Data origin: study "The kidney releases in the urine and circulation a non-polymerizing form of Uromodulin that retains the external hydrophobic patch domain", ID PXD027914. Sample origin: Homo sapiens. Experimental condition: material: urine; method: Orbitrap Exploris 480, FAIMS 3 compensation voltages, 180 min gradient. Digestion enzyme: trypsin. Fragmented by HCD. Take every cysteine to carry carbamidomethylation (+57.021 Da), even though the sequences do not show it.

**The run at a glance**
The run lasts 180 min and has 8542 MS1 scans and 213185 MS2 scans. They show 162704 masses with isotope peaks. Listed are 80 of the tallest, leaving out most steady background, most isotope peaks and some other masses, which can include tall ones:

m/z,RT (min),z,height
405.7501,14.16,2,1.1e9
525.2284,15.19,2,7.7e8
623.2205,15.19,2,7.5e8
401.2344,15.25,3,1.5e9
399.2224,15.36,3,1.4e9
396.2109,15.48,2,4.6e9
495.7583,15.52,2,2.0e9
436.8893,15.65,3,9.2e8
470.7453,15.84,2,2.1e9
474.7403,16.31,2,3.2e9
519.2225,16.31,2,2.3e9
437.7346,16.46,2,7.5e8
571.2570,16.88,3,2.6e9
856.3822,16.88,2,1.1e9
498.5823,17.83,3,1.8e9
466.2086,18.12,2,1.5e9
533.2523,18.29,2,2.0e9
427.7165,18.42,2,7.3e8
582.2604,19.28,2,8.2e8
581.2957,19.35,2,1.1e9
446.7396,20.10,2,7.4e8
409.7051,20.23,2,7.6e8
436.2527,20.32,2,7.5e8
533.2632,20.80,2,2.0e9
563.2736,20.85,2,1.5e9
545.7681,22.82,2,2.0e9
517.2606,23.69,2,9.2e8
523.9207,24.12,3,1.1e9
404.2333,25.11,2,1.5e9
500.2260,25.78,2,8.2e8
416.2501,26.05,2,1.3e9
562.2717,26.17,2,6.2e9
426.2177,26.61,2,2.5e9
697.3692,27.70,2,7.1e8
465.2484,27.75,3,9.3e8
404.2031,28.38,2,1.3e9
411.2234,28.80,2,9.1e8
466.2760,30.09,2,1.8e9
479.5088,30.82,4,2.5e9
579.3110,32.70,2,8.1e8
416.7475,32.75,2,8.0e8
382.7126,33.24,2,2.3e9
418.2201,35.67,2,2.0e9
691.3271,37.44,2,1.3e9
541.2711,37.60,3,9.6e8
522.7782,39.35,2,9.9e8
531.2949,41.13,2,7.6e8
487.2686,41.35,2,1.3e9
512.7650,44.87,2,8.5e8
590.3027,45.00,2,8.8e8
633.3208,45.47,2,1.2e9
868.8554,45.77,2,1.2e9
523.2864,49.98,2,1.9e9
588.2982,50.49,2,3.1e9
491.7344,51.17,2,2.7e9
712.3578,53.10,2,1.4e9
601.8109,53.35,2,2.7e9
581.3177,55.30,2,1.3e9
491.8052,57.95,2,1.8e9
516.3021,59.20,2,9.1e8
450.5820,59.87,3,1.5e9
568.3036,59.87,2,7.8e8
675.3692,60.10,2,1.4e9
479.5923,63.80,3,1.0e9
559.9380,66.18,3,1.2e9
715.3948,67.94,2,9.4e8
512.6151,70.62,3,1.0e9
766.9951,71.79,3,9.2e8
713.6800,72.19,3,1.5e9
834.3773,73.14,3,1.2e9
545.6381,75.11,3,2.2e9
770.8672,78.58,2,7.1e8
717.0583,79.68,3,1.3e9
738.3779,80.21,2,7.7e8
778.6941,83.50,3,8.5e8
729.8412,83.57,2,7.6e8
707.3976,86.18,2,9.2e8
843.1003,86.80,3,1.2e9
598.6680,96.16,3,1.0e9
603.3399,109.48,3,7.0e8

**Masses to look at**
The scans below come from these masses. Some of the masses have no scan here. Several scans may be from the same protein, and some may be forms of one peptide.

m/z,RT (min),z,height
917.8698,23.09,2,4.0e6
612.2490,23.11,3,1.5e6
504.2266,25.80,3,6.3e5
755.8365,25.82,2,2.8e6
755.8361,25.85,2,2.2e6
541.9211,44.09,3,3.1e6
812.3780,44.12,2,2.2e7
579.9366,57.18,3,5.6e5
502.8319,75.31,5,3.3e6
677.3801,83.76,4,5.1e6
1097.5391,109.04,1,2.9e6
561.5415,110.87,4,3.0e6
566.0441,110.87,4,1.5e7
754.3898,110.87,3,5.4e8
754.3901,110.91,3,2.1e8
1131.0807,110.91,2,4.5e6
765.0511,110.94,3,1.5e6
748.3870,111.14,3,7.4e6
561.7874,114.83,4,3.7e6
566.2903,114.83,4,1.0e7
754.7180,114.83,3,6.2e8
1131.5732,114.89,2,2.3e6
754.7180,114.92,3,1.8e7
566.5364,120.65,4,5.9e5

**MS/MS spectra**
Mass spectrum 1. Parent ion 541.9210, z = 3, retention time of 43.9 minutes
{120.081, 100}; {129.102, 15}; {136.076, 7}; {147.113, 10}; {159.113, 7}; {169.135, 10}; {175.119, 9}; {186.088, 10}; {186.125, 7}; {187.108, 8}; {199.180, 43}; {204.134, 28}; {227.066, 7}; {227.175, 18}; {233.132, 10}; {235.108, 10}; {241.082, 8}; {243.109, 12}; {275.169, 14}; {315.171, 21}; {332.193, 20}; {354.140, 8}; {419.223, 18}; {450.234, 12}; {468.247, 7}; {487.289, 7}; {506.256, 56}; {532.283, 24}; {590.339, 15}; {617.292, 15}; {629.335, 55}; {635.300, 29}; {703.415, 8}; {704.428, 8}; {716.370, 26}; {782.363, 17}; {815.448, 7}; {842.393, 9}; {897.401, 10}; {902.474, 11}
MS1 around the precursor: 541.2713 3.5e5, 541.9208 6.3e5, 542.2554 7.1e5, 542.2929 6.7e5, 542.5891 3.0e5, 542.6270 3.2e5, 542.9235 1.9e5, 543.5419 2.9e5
Best hit: LLEGGQEDFESSGAGK (99%)
Protein: Keratin, type I cytoskeletal 9 (KRT9, P35527) (or a close relative), a common contaminant
Annotation: y1 (147.11) | y2 (204.13) | y3 (275.17) | y4 (332.19) | y5 (419.22) | y6 (506.26) | y7 (635.30) | y8 (782.36) | y9 (897.40) | b2 (227.18) | b8 (842.39) | y1-H2O (129.10) | y2-H2O (186.13) | y2-NH3 (187.11) | y4-NH3 (315.17) | y7-H2O (617.29) | a2 (199.18) | internal-GQ (186.09) | internal-GGQ (243.11) | Imm-F (120.08)

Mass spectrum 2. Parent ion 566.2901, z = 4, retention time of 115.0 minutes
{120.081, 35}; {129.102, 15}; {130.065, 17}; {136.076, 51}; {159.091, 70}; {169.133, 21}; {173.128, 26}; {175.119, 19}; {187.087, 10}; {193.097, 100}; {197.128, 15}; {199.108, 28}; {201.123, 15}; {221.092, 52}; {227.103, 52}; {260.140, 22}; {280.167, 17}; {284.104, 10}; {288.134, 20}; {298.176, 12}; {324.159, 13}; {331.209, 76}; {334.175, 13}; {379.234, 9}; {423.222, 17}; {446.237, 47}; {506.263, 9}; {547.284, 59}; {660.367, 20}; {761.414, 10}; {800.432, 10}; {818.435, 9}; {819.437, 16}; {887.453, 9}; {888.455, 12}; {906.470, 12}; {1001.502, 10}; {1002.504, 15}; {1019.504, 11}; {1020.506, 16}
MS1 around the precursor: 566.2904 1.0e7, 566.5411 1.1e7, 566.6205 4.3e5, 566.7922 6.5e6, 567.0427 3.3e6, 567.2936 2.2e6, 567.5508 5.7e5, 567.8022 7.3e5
Best hit: GYLPEPVTVTWNSGTLTN(deam)GVR (99%)
Annotation: y1 (175.12) | y3 (331.21) | y4 (446.24) | y5 (547.28) | y6 (660.37) | y7 (761.41) | y8 (818.44) | y10 (1019.50) | b2 (221.09) | b3 (334.18) | y8-H2O (800.43) | y9-H2O (887.45) | y10-H2O (1001.50) | a2 (193.10) | internal-PV-CO (169.13) | internal-VT-CO (173.13) | internal-PV (197.13) | internal-PE-CO (199.11) | internal-VT (201.12) | internal-PE (227.10) | internal-TW-CO (260.14) | internal-PVT-H2O (280.17) | internal-TW (288.13) | internal-PVT (298.18) | internal-PEPV (423.22) | Imm-Y (136.08) | Imm-W (159.09)

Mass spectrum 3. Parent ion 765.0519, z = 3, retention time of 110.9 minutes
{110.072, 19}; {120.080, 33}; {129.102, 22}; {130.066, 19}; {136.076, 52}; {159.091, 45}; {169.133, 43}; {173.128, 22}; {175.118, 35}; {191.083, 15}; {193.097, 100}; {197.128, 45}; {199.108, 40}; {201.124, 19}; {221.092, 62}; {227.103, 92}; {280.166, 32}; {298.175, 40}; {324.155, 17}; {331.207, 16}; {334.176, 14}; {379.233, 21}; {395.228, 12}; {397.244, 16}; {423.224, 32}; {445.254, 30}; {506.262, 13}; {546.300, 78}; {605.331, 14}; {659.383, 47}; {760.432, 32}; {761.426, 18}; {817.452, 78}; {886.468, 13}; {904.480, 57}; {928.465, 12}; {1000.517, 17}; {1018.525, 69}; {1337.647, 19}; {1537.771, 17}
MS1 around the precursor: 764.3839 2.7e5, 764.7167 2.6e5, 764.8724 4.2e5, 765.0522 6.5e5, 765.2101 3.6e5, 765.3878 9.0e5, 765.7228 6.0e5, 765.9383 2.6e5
Relative to scan 2, this peptide measures about 31.00 Da heavier. The peaks in common include scan 2's b2, b3, y1 and y3.
Best hit: GYLPEPVTVTW(diox)NSGTLTNGVR (85%)
Annotation: y1 (175.12) | y3 (331.21) | y4 (445.25) | y5 (546.30) | y6 (659.38) | y7 (760.43) | y8 (817.45) | y9 (904.48) | y10 (1018.53) | y12 (1337.65) | y14 (1537.77) | b2 (221.09) | b3 (334.18) | y9-H2O (886.47) | y10-H2O (1000.52) | a2 (193.10) | internal-PV-CO (169.13) | internal-VT-CO (173.13) | internal-PV (197.13) | internal-PE-CO (199.11) | internal-VT (201.12) | internal-PE (227.10) | internal-PVT-H2O (280.17) | internal-PVT (298.18) | internal-PEP (324.16) | internal-PVTV (397.24) | internal-PEPV (423.22) | Imm-Y (136.08) | Imm-W (159.09)

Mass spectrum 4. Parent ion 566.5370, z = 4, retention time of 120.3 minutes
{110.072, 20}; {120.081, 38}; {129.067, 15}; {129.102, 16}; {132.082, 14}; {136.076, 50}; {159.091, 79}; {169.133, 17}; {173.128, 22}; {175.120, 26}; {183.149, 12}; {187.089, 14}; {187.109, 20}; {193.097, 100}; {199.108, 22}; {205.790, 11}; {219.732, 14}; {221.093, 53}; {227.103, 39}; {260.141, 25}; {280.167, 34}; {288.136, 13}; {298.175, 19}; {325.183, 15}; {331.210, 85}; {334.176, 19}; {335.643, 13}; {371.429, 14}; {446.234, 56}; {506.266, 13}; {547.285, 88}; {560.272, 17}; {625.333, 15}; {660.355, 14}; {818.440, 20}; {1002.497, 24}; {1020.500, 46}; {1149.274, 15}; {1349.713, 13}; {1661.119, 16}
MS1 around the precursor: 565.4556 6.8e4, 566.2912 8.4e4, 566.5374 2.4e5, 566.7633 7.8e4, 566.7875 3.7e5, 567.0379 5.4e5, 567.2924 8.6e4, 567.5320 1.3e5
Relative to scan 2, this peptide measures about 0.99 Da heavier. The peaks in common include that scan's b2, b3, y1, y3, y4, y5 and y8. Moved by the same mass: that scan's y10 to 1020.50.
Best hit: GYLPEPVTVTWN(deam)SGTLTN(deam)GVR (95%)
Annotation: y1 (175.12) | y3 (331.21) | y4 (446.23) | y5 (547.29) | y8 (818.44) | y10 (1020.50) | b2 (221.09) | b3 (334.18) | b5 (560.27) | y10-H2O (1002.50) | a2 (193.10) | internal-PE-CO (199.11) | internal-PE (227.10) | internal-TW-CO (260.14) | internal-PVT-H2O (280.17) | internal-TW (288.14) | internal-PVT (298.18) | Imm-Y (136.08) | Imm-W (159.09)

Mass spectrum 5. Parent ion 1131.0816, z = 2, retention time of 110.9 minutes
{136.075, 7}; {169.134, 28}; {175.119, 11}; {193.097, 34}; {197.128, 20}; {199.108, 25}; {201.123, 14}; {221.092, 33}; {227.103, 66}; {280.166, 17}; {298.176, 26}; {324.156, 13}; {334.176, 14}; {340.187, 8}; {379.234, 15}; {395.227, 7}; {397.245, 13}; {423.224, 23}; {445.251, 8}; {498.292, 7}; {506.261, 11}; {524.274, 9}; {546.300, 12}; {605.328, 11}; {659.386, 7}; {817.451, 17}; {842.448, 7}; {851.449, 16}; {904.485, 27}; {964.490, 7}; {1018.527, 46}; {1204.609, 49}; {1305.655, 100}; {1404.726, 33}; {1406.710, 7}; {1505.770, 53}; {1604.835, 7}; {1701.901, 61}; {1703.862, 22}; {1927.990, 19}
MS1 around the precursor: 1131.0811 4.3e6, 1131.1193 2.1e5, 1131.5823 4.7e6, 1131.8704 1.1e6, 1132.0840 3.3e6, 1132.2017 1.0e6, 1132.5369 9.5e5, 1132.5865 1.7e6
Against scan 2, the neutral mass is about 0.98 Da lighter. The peaks in common include scan 2's b2, b3 and y1. Moved by the same mass: that scan's y4 to 445.25, y5 to 546.30, y6 to 659.39, y8 to 817.45, y10 to 1018.53.
Best hit: GYLPEPVTVTWNSGTLTNGVR (99%)
Annotation: y1 (175.12) | y4 (445.25) | y5 (546.30) | y6 (659.39) | y8 (817.45) | y9 (904.49) | y10 (1018.53) | y11 (1204.61) | y12 (1305.66) | y13 (1404.73) | y14 (1505.77) | y15 (1604.84) | y16 (1701.90) | y16^2 (851.45) | y18 (1927.99) | y18^2 (964.49) | b2 (221.09) | b3 (334.18) | y16-H2O^2 (842.45) | a2 (193.10) | internal-PV-CO (169.13) | internal-PV (197.13) | internal-PE-CO (199.11) | internal-VT (201.12) | internal-PE (227.10) | internal-PVT-H2O (280.17) | internal-PVT (298.18) | internal-PEP (324.16) | internal-LPE (340.19) | internal-PVTV (397.25) | internal-PEPV (423.22) | internal-PVTVT (498.29) | internal-PEPVT (524.27) | Imm-Y (136.08)

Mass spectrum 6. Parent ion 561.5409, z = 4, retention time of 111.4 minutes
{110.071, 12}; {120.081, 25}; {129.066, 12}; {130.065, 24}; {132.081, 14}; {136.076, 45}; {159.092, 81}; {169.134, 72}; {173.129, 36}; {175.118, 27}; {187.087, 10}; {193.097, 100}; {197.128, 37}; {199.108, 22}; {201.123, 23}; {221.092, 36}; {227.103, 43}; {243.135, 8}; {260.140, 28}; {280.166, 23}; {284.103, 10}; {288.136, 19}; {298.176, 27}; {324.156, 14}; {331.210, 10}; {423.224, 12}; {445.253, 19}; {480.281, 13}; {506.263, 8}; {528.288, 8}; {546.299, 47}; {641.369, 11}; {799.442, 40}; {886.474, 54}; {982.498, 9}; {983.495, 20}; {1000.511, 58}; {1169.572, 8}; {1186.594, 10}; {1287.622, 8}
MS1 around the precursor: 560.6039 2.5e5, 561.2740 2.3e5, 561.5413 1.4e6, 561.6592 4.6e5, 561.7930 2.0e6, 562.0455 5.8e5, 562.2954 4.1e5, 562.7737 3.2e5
Compared with scan 5, the neutral mass is about 18.01 Da lighter. The peaks in common include that scan's b2, y1, y4 and y5. Moved by the same mass: scan 5's y8 to 799.44, y9 to 886.47, y10 to 1000.51, y11 to 1186.59, y12 to 1287.62.
Best hit: GYLPEPVTVTWNSGT(-h2o)LTNGVR (70%); or GYLPEPVTVTWNSGTLT(-h2o)NGVR (10%)
The site of the modification is ambiguous.
Annotation, taking the likeliest candidate: y1 (175.12) | y3 (331.21) | y4 (445.25) | y5 (546.30) | y8 (799.44) | y9 (886.47) | y10 (1000.51) | y11 (1186.59) | y12 (1287.62) | b2 (221.09) | y5-H2O (528.29) | y6-H2O (641.37) | y10-H2O (982.50) | y10-NH3 (983.50) | y11-NH3 (1169.57) | a2 (193.10) | internal-PV-CO (169.13) | internal-VT-CO (173.13) | internal-PV (197.13) | internal-PE-CO (199.11) | internal-VT (201.12) | internal-PE (227.10) | internal-TW-CO (260.14) | internal-PVT-H2O (280.17) | internal-TW (288.14) | internal-PVT (298.18) | internal-PEP (324.16) | internal-PEPV (423.22) | Imm-Y (136.08) | Imm-W (159.09)

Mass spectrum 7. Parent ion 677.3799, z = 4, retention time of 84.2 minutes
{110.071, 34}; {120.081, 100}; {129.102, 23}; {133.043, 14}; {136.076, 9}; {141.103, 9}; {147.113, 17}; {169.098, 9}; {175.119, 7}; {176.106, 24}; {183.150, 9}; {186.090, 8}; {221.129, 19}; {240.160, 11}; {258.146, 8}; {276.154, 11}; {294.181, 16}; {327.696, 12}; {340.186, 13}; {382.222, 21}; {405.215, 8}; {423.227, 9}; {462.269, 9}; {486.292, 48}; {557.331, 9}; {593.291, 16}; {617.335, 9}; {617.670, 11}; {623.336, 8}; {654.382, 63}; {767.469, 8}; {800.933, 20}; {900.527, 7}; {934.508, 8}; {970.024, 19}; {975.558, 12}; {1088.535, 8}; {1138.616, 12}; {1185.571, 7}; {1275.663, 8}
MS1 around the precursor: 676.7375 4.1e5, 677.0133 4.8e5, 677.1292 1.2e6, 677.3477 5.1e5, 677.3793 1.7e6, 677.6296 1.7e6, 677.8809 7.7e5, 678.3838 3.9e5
Best hit: unknown

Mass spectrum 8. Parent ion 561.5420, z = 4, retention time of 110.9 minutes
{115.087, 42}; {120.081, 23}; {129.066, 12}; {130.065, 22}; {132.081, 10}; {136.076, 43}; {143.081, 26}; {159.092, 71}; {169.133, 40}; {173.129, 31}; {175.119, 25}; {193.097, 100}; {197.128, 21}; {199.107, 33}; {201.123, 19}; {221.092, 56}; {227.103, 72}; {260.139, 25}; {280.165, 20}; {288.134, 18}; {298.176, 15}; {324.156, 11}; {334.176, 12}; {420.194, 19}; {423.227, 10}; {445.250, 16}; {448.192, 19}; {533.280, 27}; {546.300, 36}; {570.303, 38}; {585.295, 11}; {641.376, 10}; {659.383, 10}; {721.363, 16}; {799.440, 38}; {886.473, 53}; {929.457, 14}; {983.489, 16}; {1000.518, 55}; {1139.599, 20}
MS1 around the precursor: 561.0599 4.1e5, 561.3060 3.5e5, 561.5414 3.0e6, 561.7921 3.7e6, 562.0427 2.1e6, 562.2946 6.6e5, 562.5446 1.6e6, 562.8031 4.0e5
Best hit: unidentified

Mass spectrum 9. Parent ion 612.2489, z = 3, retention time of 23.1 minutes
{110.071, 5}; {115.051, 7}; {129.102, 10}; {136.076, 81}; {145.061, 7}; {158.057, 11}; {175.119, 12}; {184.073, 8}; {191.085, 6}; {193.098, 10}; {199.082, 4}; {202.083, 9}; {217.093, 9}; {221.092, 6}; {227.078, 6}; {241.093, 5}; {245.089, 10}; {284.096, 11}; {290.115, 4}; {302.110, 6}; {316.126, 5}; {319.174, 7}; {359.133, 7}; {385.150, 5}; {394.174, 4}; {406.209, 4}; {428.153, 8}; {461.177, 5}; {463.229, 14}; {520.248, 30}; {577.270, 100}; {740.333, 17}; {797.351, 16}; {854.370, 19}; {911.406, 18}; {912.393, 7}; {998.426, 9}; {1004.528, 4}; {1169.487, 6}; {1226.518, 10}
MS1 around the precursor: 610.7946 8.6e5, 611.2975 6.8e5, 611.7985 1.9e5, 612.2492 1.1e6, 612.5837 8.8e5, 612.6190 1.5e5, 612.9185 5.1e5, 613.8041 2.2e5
Best hit: (carb)-GGSGGSYGGGGSGGGYGGGSGSR (85%)
Protein: Keratin, type I cytoskeletal 9 (KRT9, P35527) (or a close relative), a common contaminant
Annotation: y1 (175.12) | y3 (319.17) | y4 (406.21) | y5 (463.23) | y6 (520.25) | y7 (577.27) | y8 (740.33) | y9 (797.35) | y10 (854.37) | y11 (911.41) | y12 (998.43) | y15 (1169.49) | y16 (1226.52) | b2 (158.06) | b3 (245.09) | b4 (302.11) | b5 (359.13) | b3-H2O (227.08) | b4-H2O (284.10) | b6-H2O (428.15) | a3 (217.09) | internal-GG (115.05) | internal-GS (145.06) | internal-GSG-H2O (184.07) | internal-YG-CO (193.10) | internal-GSG (202.08) | internal-YG (221.09) | Imm-Y (136.08)

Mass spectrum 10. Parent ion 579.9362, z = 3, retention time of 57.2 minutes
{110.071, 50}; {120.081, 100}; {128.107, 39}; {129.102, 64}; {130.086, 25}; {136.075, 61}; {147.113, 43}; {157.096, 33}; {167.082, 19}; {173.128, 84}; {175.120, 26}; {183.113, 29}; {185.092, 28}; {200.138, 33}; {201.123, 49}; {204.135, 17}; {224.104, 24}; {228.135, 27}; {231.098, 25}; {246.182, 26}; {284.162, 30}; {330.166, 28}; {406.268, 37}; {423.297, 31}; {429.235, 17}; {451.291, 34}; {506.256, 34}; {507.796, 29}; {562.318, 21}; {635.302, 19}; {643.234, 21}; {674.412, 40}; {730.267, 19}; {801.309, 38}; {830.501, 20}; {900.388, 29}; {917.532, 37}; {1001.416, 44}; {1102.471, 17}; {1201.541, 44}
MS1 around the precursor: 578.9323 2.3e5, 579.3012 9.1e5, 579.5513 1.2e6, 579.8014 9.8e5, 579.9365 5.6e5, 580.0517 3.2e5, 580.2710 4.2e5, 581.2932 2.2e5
Against scan 1, the neutral mass is about 114.05 Da heavier. Recurring here: that scan's y1, y2, y6 and y7.
Best hit: NLLEGGQEDFESSGAGK (90%)
Protein: Keratin, type I cytoskeletal 9 (KRT9, P35527) (or a close relative), a common contaminant
Annotation: y1 (147.11) | y2 (204.14) | y6 (506.26) | y7 (635.30) | b2 (228.14) | y1-H2O (129.10) | y1-NH3 (130.09) | a2 (200.14) | Imm-F (120.08)

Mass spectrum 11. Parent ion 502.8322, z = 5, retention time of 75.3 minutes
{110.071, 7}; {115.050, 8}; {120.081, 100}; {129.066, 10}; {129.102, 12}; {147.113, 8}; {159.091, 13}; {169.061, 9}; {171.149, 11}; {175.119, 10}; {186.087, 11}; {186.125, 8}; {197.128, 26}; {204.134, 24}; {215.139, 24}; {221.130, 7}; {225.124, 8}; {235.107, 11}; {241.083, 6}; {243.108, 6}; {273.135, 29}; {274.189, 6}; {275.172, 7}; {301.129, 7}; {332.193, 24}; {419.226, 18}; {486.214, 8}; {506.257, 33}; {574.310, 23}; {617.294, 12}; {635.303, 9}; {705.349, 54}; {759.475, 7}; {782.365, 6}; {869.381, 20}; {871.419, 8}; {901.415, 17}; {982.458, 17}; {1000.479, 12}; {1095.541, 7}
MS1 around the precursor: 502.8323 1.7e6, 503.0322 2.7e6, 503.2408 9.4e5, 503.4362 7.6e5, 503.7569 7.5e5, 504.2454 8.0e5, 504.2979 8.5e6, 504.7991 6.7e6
Compared with scan 10, the neutral mass is about 772.34 Da heavier. Recurring here: scan 10's y1, y2, y6 and y7. Moved by the same mass: scan 10's b2 to 1000.48 (b8 here).
Best hit: EIETYHNLLEGGQEDFESSGAGK (90%)
Protein: Keratin, type I cytoskeletal 9 (KRT9, P35527) (or a close relative), a common contaminant
Annotation: y1 (147.11) | y2 (204.13) | y3 (275.17) | y4 (332.19) | y5 (419.23) | y6 (506.26) | y7 (635.30) | y8 (782.37) | b8 (1000.48) | y1-H2O (129.10) | y2-H2O (186.13) | y7-H2O (617.29) | b2-H2O (225.12) | b7-H2O (869.38) | b8-H2O (982.46) | b9-H2O (1095.54) | a2 (215.14) | internal-GG (115.05) | internal-GA (129.07) | internal-GQ (186.09) | internal-GGQ (243.11) | internal-YH-CO (273.14) | internal-YH (301.13) | Imm-H (110.07) | Imm-F (120.08)

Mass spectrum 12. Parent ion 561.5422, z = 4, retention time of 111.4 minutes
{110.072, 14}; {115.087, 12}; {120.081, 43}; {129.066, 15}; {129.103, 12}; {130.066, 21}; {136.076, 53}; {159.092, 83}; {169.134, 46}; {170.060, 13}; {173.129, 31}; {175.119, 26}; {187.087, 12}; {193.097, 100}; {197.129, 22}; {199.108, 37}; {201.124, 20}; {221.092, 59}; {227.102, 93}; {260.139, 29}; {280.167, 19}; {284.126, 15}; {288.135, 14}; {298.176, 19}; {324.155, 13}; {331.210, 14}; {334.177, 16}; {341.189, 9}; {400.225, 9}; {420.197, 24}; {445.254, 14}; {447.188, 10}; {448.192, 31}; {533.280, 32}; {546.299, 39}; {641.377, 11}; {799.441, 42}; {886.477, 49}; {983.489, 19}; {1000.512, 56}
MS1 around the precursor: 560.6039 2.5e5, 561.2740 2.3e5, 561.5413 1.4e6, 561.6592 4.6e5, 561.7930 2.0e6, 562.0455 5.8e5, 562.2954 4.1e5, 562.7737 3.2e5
Best hit: GYLPEPVTVTWNSGT(-h2o)LTNGVR (35%)
Annotation: y1 (175.12) | y3 (331.21) | y4 (445.25) | y5 (546.30) | y8 (799.44) | y8^2 (400.23) | y9 (886.48) | y10 (1000.51) | b2 (221.09) | b3 (334.18) | y6-H2O (641.38) | y10-NH3 (983.49) | a2 (193.10) | internal-PV-CO (169.13) | internal-VT-CO (173.13) | internal-PV (197.13) | internal-PE-CO (199.11) | internal-VT (201.12) | internal-PE (227.10) | internal-TW-CO (260.14) | internal-PVT-H2O (280.17) | internal-TW (288.14) | internal-PVT (298.18) | internal-PEP (324.16) | Imm-Y (136.08) | Imm-W (159.09)

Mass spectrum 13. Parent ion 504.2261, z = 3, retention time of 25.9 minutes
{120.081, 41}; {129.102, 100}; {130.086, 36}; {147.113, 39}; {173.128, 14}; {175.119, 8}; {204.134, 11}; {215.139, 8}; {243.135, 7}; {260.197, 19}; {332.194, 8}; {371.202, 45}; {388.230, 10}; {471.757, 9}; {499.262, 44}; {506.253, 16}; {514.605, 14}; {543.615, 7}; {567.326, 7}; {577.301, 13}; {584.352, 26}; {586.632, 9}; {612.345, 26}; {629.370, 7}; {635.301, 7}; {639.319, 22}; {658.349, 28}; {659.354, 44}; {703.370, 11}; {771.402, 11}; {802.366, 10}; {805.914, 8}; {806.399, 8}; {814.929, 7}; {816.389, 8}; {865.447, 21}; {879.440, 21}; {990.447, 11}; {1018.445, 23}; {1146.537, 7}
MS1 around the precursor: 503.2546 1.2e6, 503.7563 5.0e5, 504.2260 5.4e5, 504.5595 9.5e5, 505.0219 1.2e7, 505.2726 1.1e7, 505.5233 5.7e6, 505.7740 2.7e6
Compared with scan 1, the neutral mass is about 113.08 Da lighter. Recurring here: that scan's y1, y2, y4, y6 and y7.
Best hit: LEGGQEDFESSGAGK (90%)
Protein: Keratin, type I cytoskeletal 9 (KRT9, P35527) (or a close relative), a common contaminant
Annotation: y1 (147.11) | y2 (204.13) | y4 (332.19) | y6 (506.25) | y7 (635.30) | b2 (243.14) | y1-H2O (129.10) | y1-NH3 (130.09) | a2 (215.14) | Imm-F (120.08)

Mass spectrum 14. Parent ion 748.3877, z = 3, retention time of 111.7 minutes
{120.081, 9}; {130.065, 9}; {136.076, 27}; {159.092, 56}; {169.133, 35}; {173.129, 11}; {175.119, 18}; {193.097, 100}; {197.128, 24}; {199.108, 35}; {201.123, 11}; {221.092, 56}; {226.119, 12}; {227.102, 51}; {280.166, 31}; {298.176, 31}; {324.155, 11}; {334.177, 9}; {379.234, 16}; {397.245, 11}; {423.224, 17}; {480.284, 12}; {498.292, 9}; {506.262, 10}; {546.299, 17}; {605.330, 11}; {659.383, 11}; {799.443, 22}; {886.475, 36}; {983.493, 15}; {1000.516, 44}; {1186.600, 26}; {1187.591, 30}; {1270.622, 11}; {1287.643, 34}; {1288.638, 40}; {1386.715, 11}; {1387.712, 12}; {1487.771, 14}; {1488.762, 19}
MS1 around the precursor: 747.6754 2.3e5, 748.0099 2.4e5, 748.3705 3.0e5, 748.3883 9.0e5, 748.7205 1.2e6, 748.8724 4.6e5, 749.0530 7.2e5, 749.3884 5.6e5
Relative to scan 5, the neutral mass is about 18.01 Da lighter. The peaks in common include that scan's b2, b3, y1, y5 and y6. Shifted by that mass: that scan's y8 to 799.44, y9 to 886.48, y10 to 1000.52, y11 to 1186.60, y12 to 1287.64.
Best hit: GYLPEPVTVTWNSGT(-h2o)LTNGVR (85%)
Annotation: y1 (175.12) | y5 (546.30) | y6 (659.38) | y8 (799.44) | y9 (886.48) | y10 (1000.52) | y11 (1186.60) | y12 (1287.64) | y13 (1386.72) | y14 (1487.77) | b2 (221.09) | b3 (334.18) | y10-NH3 (983.49) | y12-NH3 (1270.62) | a2 (193.10) | internal-PV-CO (169.13) | internal-VT-CO (173.13) | internal-PV (197.13) | internal-PE-CO (199.11) | internal-VT (201.12) | internal-PE (227.10) | internal-PVT-H2O (280.17) | internal-PVT (298.18) | internal-PEP (324.16) | internal-PVTV (397.25) | internal-PEPV (423.22) | internal-PVTVT (498.29) | Imm-Y (136.08) | Imm-W (159.09) | y12 isotope (1288.64) | y13 isotope (1387.71) | y14 isotope (1488.76)

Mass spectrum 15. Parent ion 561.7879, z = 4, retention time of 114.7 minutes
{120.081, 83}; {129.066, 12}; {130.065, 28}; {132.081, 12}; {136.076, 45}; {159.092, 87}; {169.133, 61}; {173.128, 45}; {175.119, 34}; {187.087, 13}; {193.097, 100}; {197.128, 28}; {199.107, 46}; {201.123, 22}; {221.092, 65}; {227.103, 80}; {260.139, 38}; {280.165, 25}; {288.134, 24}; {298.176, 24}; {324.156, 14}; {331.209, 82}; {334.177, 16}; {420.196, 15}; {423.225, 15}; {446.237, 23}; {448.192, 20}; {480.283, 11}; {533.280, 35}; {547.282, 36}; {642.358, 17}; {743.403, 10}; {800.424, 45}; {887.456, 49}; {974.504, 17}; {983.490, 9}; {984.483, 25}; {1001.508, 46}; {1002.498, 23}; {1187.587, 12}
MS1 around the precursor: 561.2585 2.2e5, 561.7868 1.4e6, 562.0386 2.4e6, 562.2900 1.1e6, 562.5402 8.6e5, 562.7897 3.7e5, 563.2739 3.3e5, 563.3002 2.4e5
Relative to scan 5, the neutral mass is about 17.03 Da lighter. The peaks in common include scan 5's b2, b3 and y1. Shifted by that mass: scan 5's y6 to 642.36, y8 to 800.42, y9 to 887.46, y10 to 1001.51, y11 to 1187.59.
Best hit: GYLPEPVTVTWNSGTLTN(-nh3)GVR (70%)
Annotation: y1 (175.12) | y3 (331.21) | y6 (642.36) | y7 (743.40) | y8 (800.42) | y9 (887.46) | y10 (1001.51) | y11 (1187.59) | b2 (221.09) | b3 (334.18) | y10-H2O (983.49) | y10-NH3 (984.48) | a2 (193.10) | internal-PV-CO (169.13) | internal-VT-CO (173.13) | internal-PV (197.13) | internal-PE-CO (199.11) | internal-VT (201.12) | internal-PE (227.10) | internal-TW-CO (260.14) | internal-PVT-H2O (280.17) | internal-TW (288.13) | internal-PVT (298.18) | internal-PEP (324.16) | internal-PEPV (423.23) | Imm-Y (136.08) | Imm-W (159.09)

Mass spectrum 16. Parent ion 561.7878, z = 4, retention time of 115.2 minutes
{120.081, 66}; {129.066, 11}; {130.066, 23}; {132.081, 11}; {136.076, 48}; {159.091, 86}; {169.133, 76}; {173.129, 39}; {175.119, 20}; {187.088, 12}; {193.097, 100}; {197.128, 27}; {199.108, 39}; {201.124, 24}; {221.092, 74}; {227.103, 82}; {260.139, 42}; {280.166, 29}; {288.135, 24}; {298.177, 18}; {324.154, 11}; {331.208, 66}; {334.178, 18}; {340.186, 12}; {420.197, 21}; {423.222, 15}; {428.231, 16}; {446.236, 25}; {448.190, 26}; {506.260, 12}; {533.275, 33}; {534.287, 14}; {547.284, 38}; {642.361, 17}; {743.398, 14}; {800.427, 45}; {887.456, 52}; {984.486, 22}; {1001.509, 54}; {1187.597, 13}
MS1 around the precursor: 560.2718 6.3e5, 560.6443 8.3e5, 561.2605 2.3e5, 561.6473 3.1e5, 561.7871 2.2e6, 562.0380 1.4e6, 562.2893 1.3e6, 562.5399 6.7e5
Against scan 5, this peptide measures about 17.03 Da lighter. Recurring here: that scan's b2, b3 and y1. Shifted by that mass: that scan's y4 to 428.23, y6 to 642.36, y8 to 800.43, y9 to 887.46, y10 to 1001.51.
Best hit: GYLPEPVTVTWNSGTLTN(-nh3)GVR (75%)
Annotation: y1 (175.12) | y3 (331.21) | y4 (428.23) | y6 (642.36) | y7 (743.40) | y8 (800.43) | y9 (887.46) | y10 (1001.51) | y11 (1187.60) | b2 (221.09) | b3 (334.18) | y10-NH3 (984.49) | a2 (193.10) | internal-PV-CO (169.13) | internal-VT-CO (173.13) | internal-PV (197.13) | internal-PE-CO (199.11) | internal-VT (201.12) | internal-PE (227.10) | internal-TW-CO (260.14) | internal-PVT-H2O (280.17) | internal-TW (288.14) | internal-PVT (298.18) | internal-PEP (324.15) | internal-LPE (340.19) | internal-PEPV (423.22) | Imm-Y (136.08) | Imm-W (159.09)

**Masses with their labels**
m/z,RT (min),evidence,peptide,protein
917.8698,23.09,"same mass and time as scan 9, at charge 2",(carb)-GGSGGSYGGGGSGGGYGGGSGSR,"KRT9 (or a close relative), a contaminant"
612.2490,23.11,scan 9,(carb)-GGSGGSYGGGGSGGGYGGGSGSR,"KRT9 (or a close relative), a contaminant"
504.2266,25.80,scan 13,LEGGQEDFESSGAGK,"KRT9 (or a close relative), a contaminant"
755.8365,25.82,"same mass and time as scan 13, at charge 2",LEGGQEDFESSGAGK,"KRT9 (or a close relative), a contaminant"
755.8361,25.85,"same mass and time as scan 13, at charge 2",LEGGQEDFESSGAGK,"KRT9 (or a close relative), a contaminant"
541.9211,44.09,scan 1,LLEGGQEDFESSGAGK,"KRT9 (or a close relative), a contaminant"
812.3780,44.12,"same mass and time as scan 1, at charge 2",LLEGGQEDFESSGAGK,"KRT9 (or a close relative), a contaminant"
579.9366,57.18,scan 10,NLLEGGQEDFESSGAGK,"KRT9 (or a close relative), a contaminant"
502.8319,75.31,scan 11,EIETYHNLLEGGQEDFESSGAGK,"KRT9 (or a close relative), a contaminant"
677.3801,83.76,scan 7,unlabelled,-
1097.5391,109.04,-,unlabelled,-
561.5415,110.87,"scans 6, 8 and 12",GYLPEPVTVTWNSGT(-h2o)LTNGVR (uncertain),-
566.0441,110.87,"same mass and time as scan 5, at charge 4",GYLPEPVTVTWNSGTLTNGVR,-
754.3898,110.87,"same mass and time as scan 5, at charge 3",GYLPEPVTVTWNSGTLTNGVR,-
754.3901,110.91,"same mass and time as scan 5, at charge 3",GYLPEPVTVTWNSGTLTNGVR,-
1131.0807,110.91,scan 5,GYLPEPVTVTWNSGTLTNGVR,-
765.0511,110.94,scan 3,GYLPEPVTVTW(diox)NSGTLTNGVR,-
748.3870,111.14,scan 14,GYLPEPVTVTWNSGT(-h2o)LTNGVR,-
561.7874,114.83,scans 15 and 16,GYLPEPVTVTWNSGTLTN(-nh3)GVR (uncertain),-
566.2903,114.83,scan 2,GYLPEPVTVTWNSGTLTN(deam)GVR,-
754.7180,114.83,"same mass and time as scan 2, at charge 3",GYLPEPVTVTWNSGTLTN(deam)GVR,-
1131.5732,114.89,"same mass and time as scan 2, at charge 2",GYLPEPVTVTWNSGTLTN(deam)GVR,-
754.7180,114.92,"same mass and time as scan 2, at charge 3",GYLPEPVTVTWNSGTLTN(deam)GVR,-
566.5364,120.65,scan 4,GYLPEPVTVTWN(deam)SGTLTN(deam)GVR,-

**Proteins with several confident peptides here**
- Scans 1, 9, 10, 11 and 13: 5 peptides of Keratin, type I cytoskeletal 9 (KRT9, P35527), a common contaminant. These scans cover residues 450-472 and 491-513 of its 623 residues.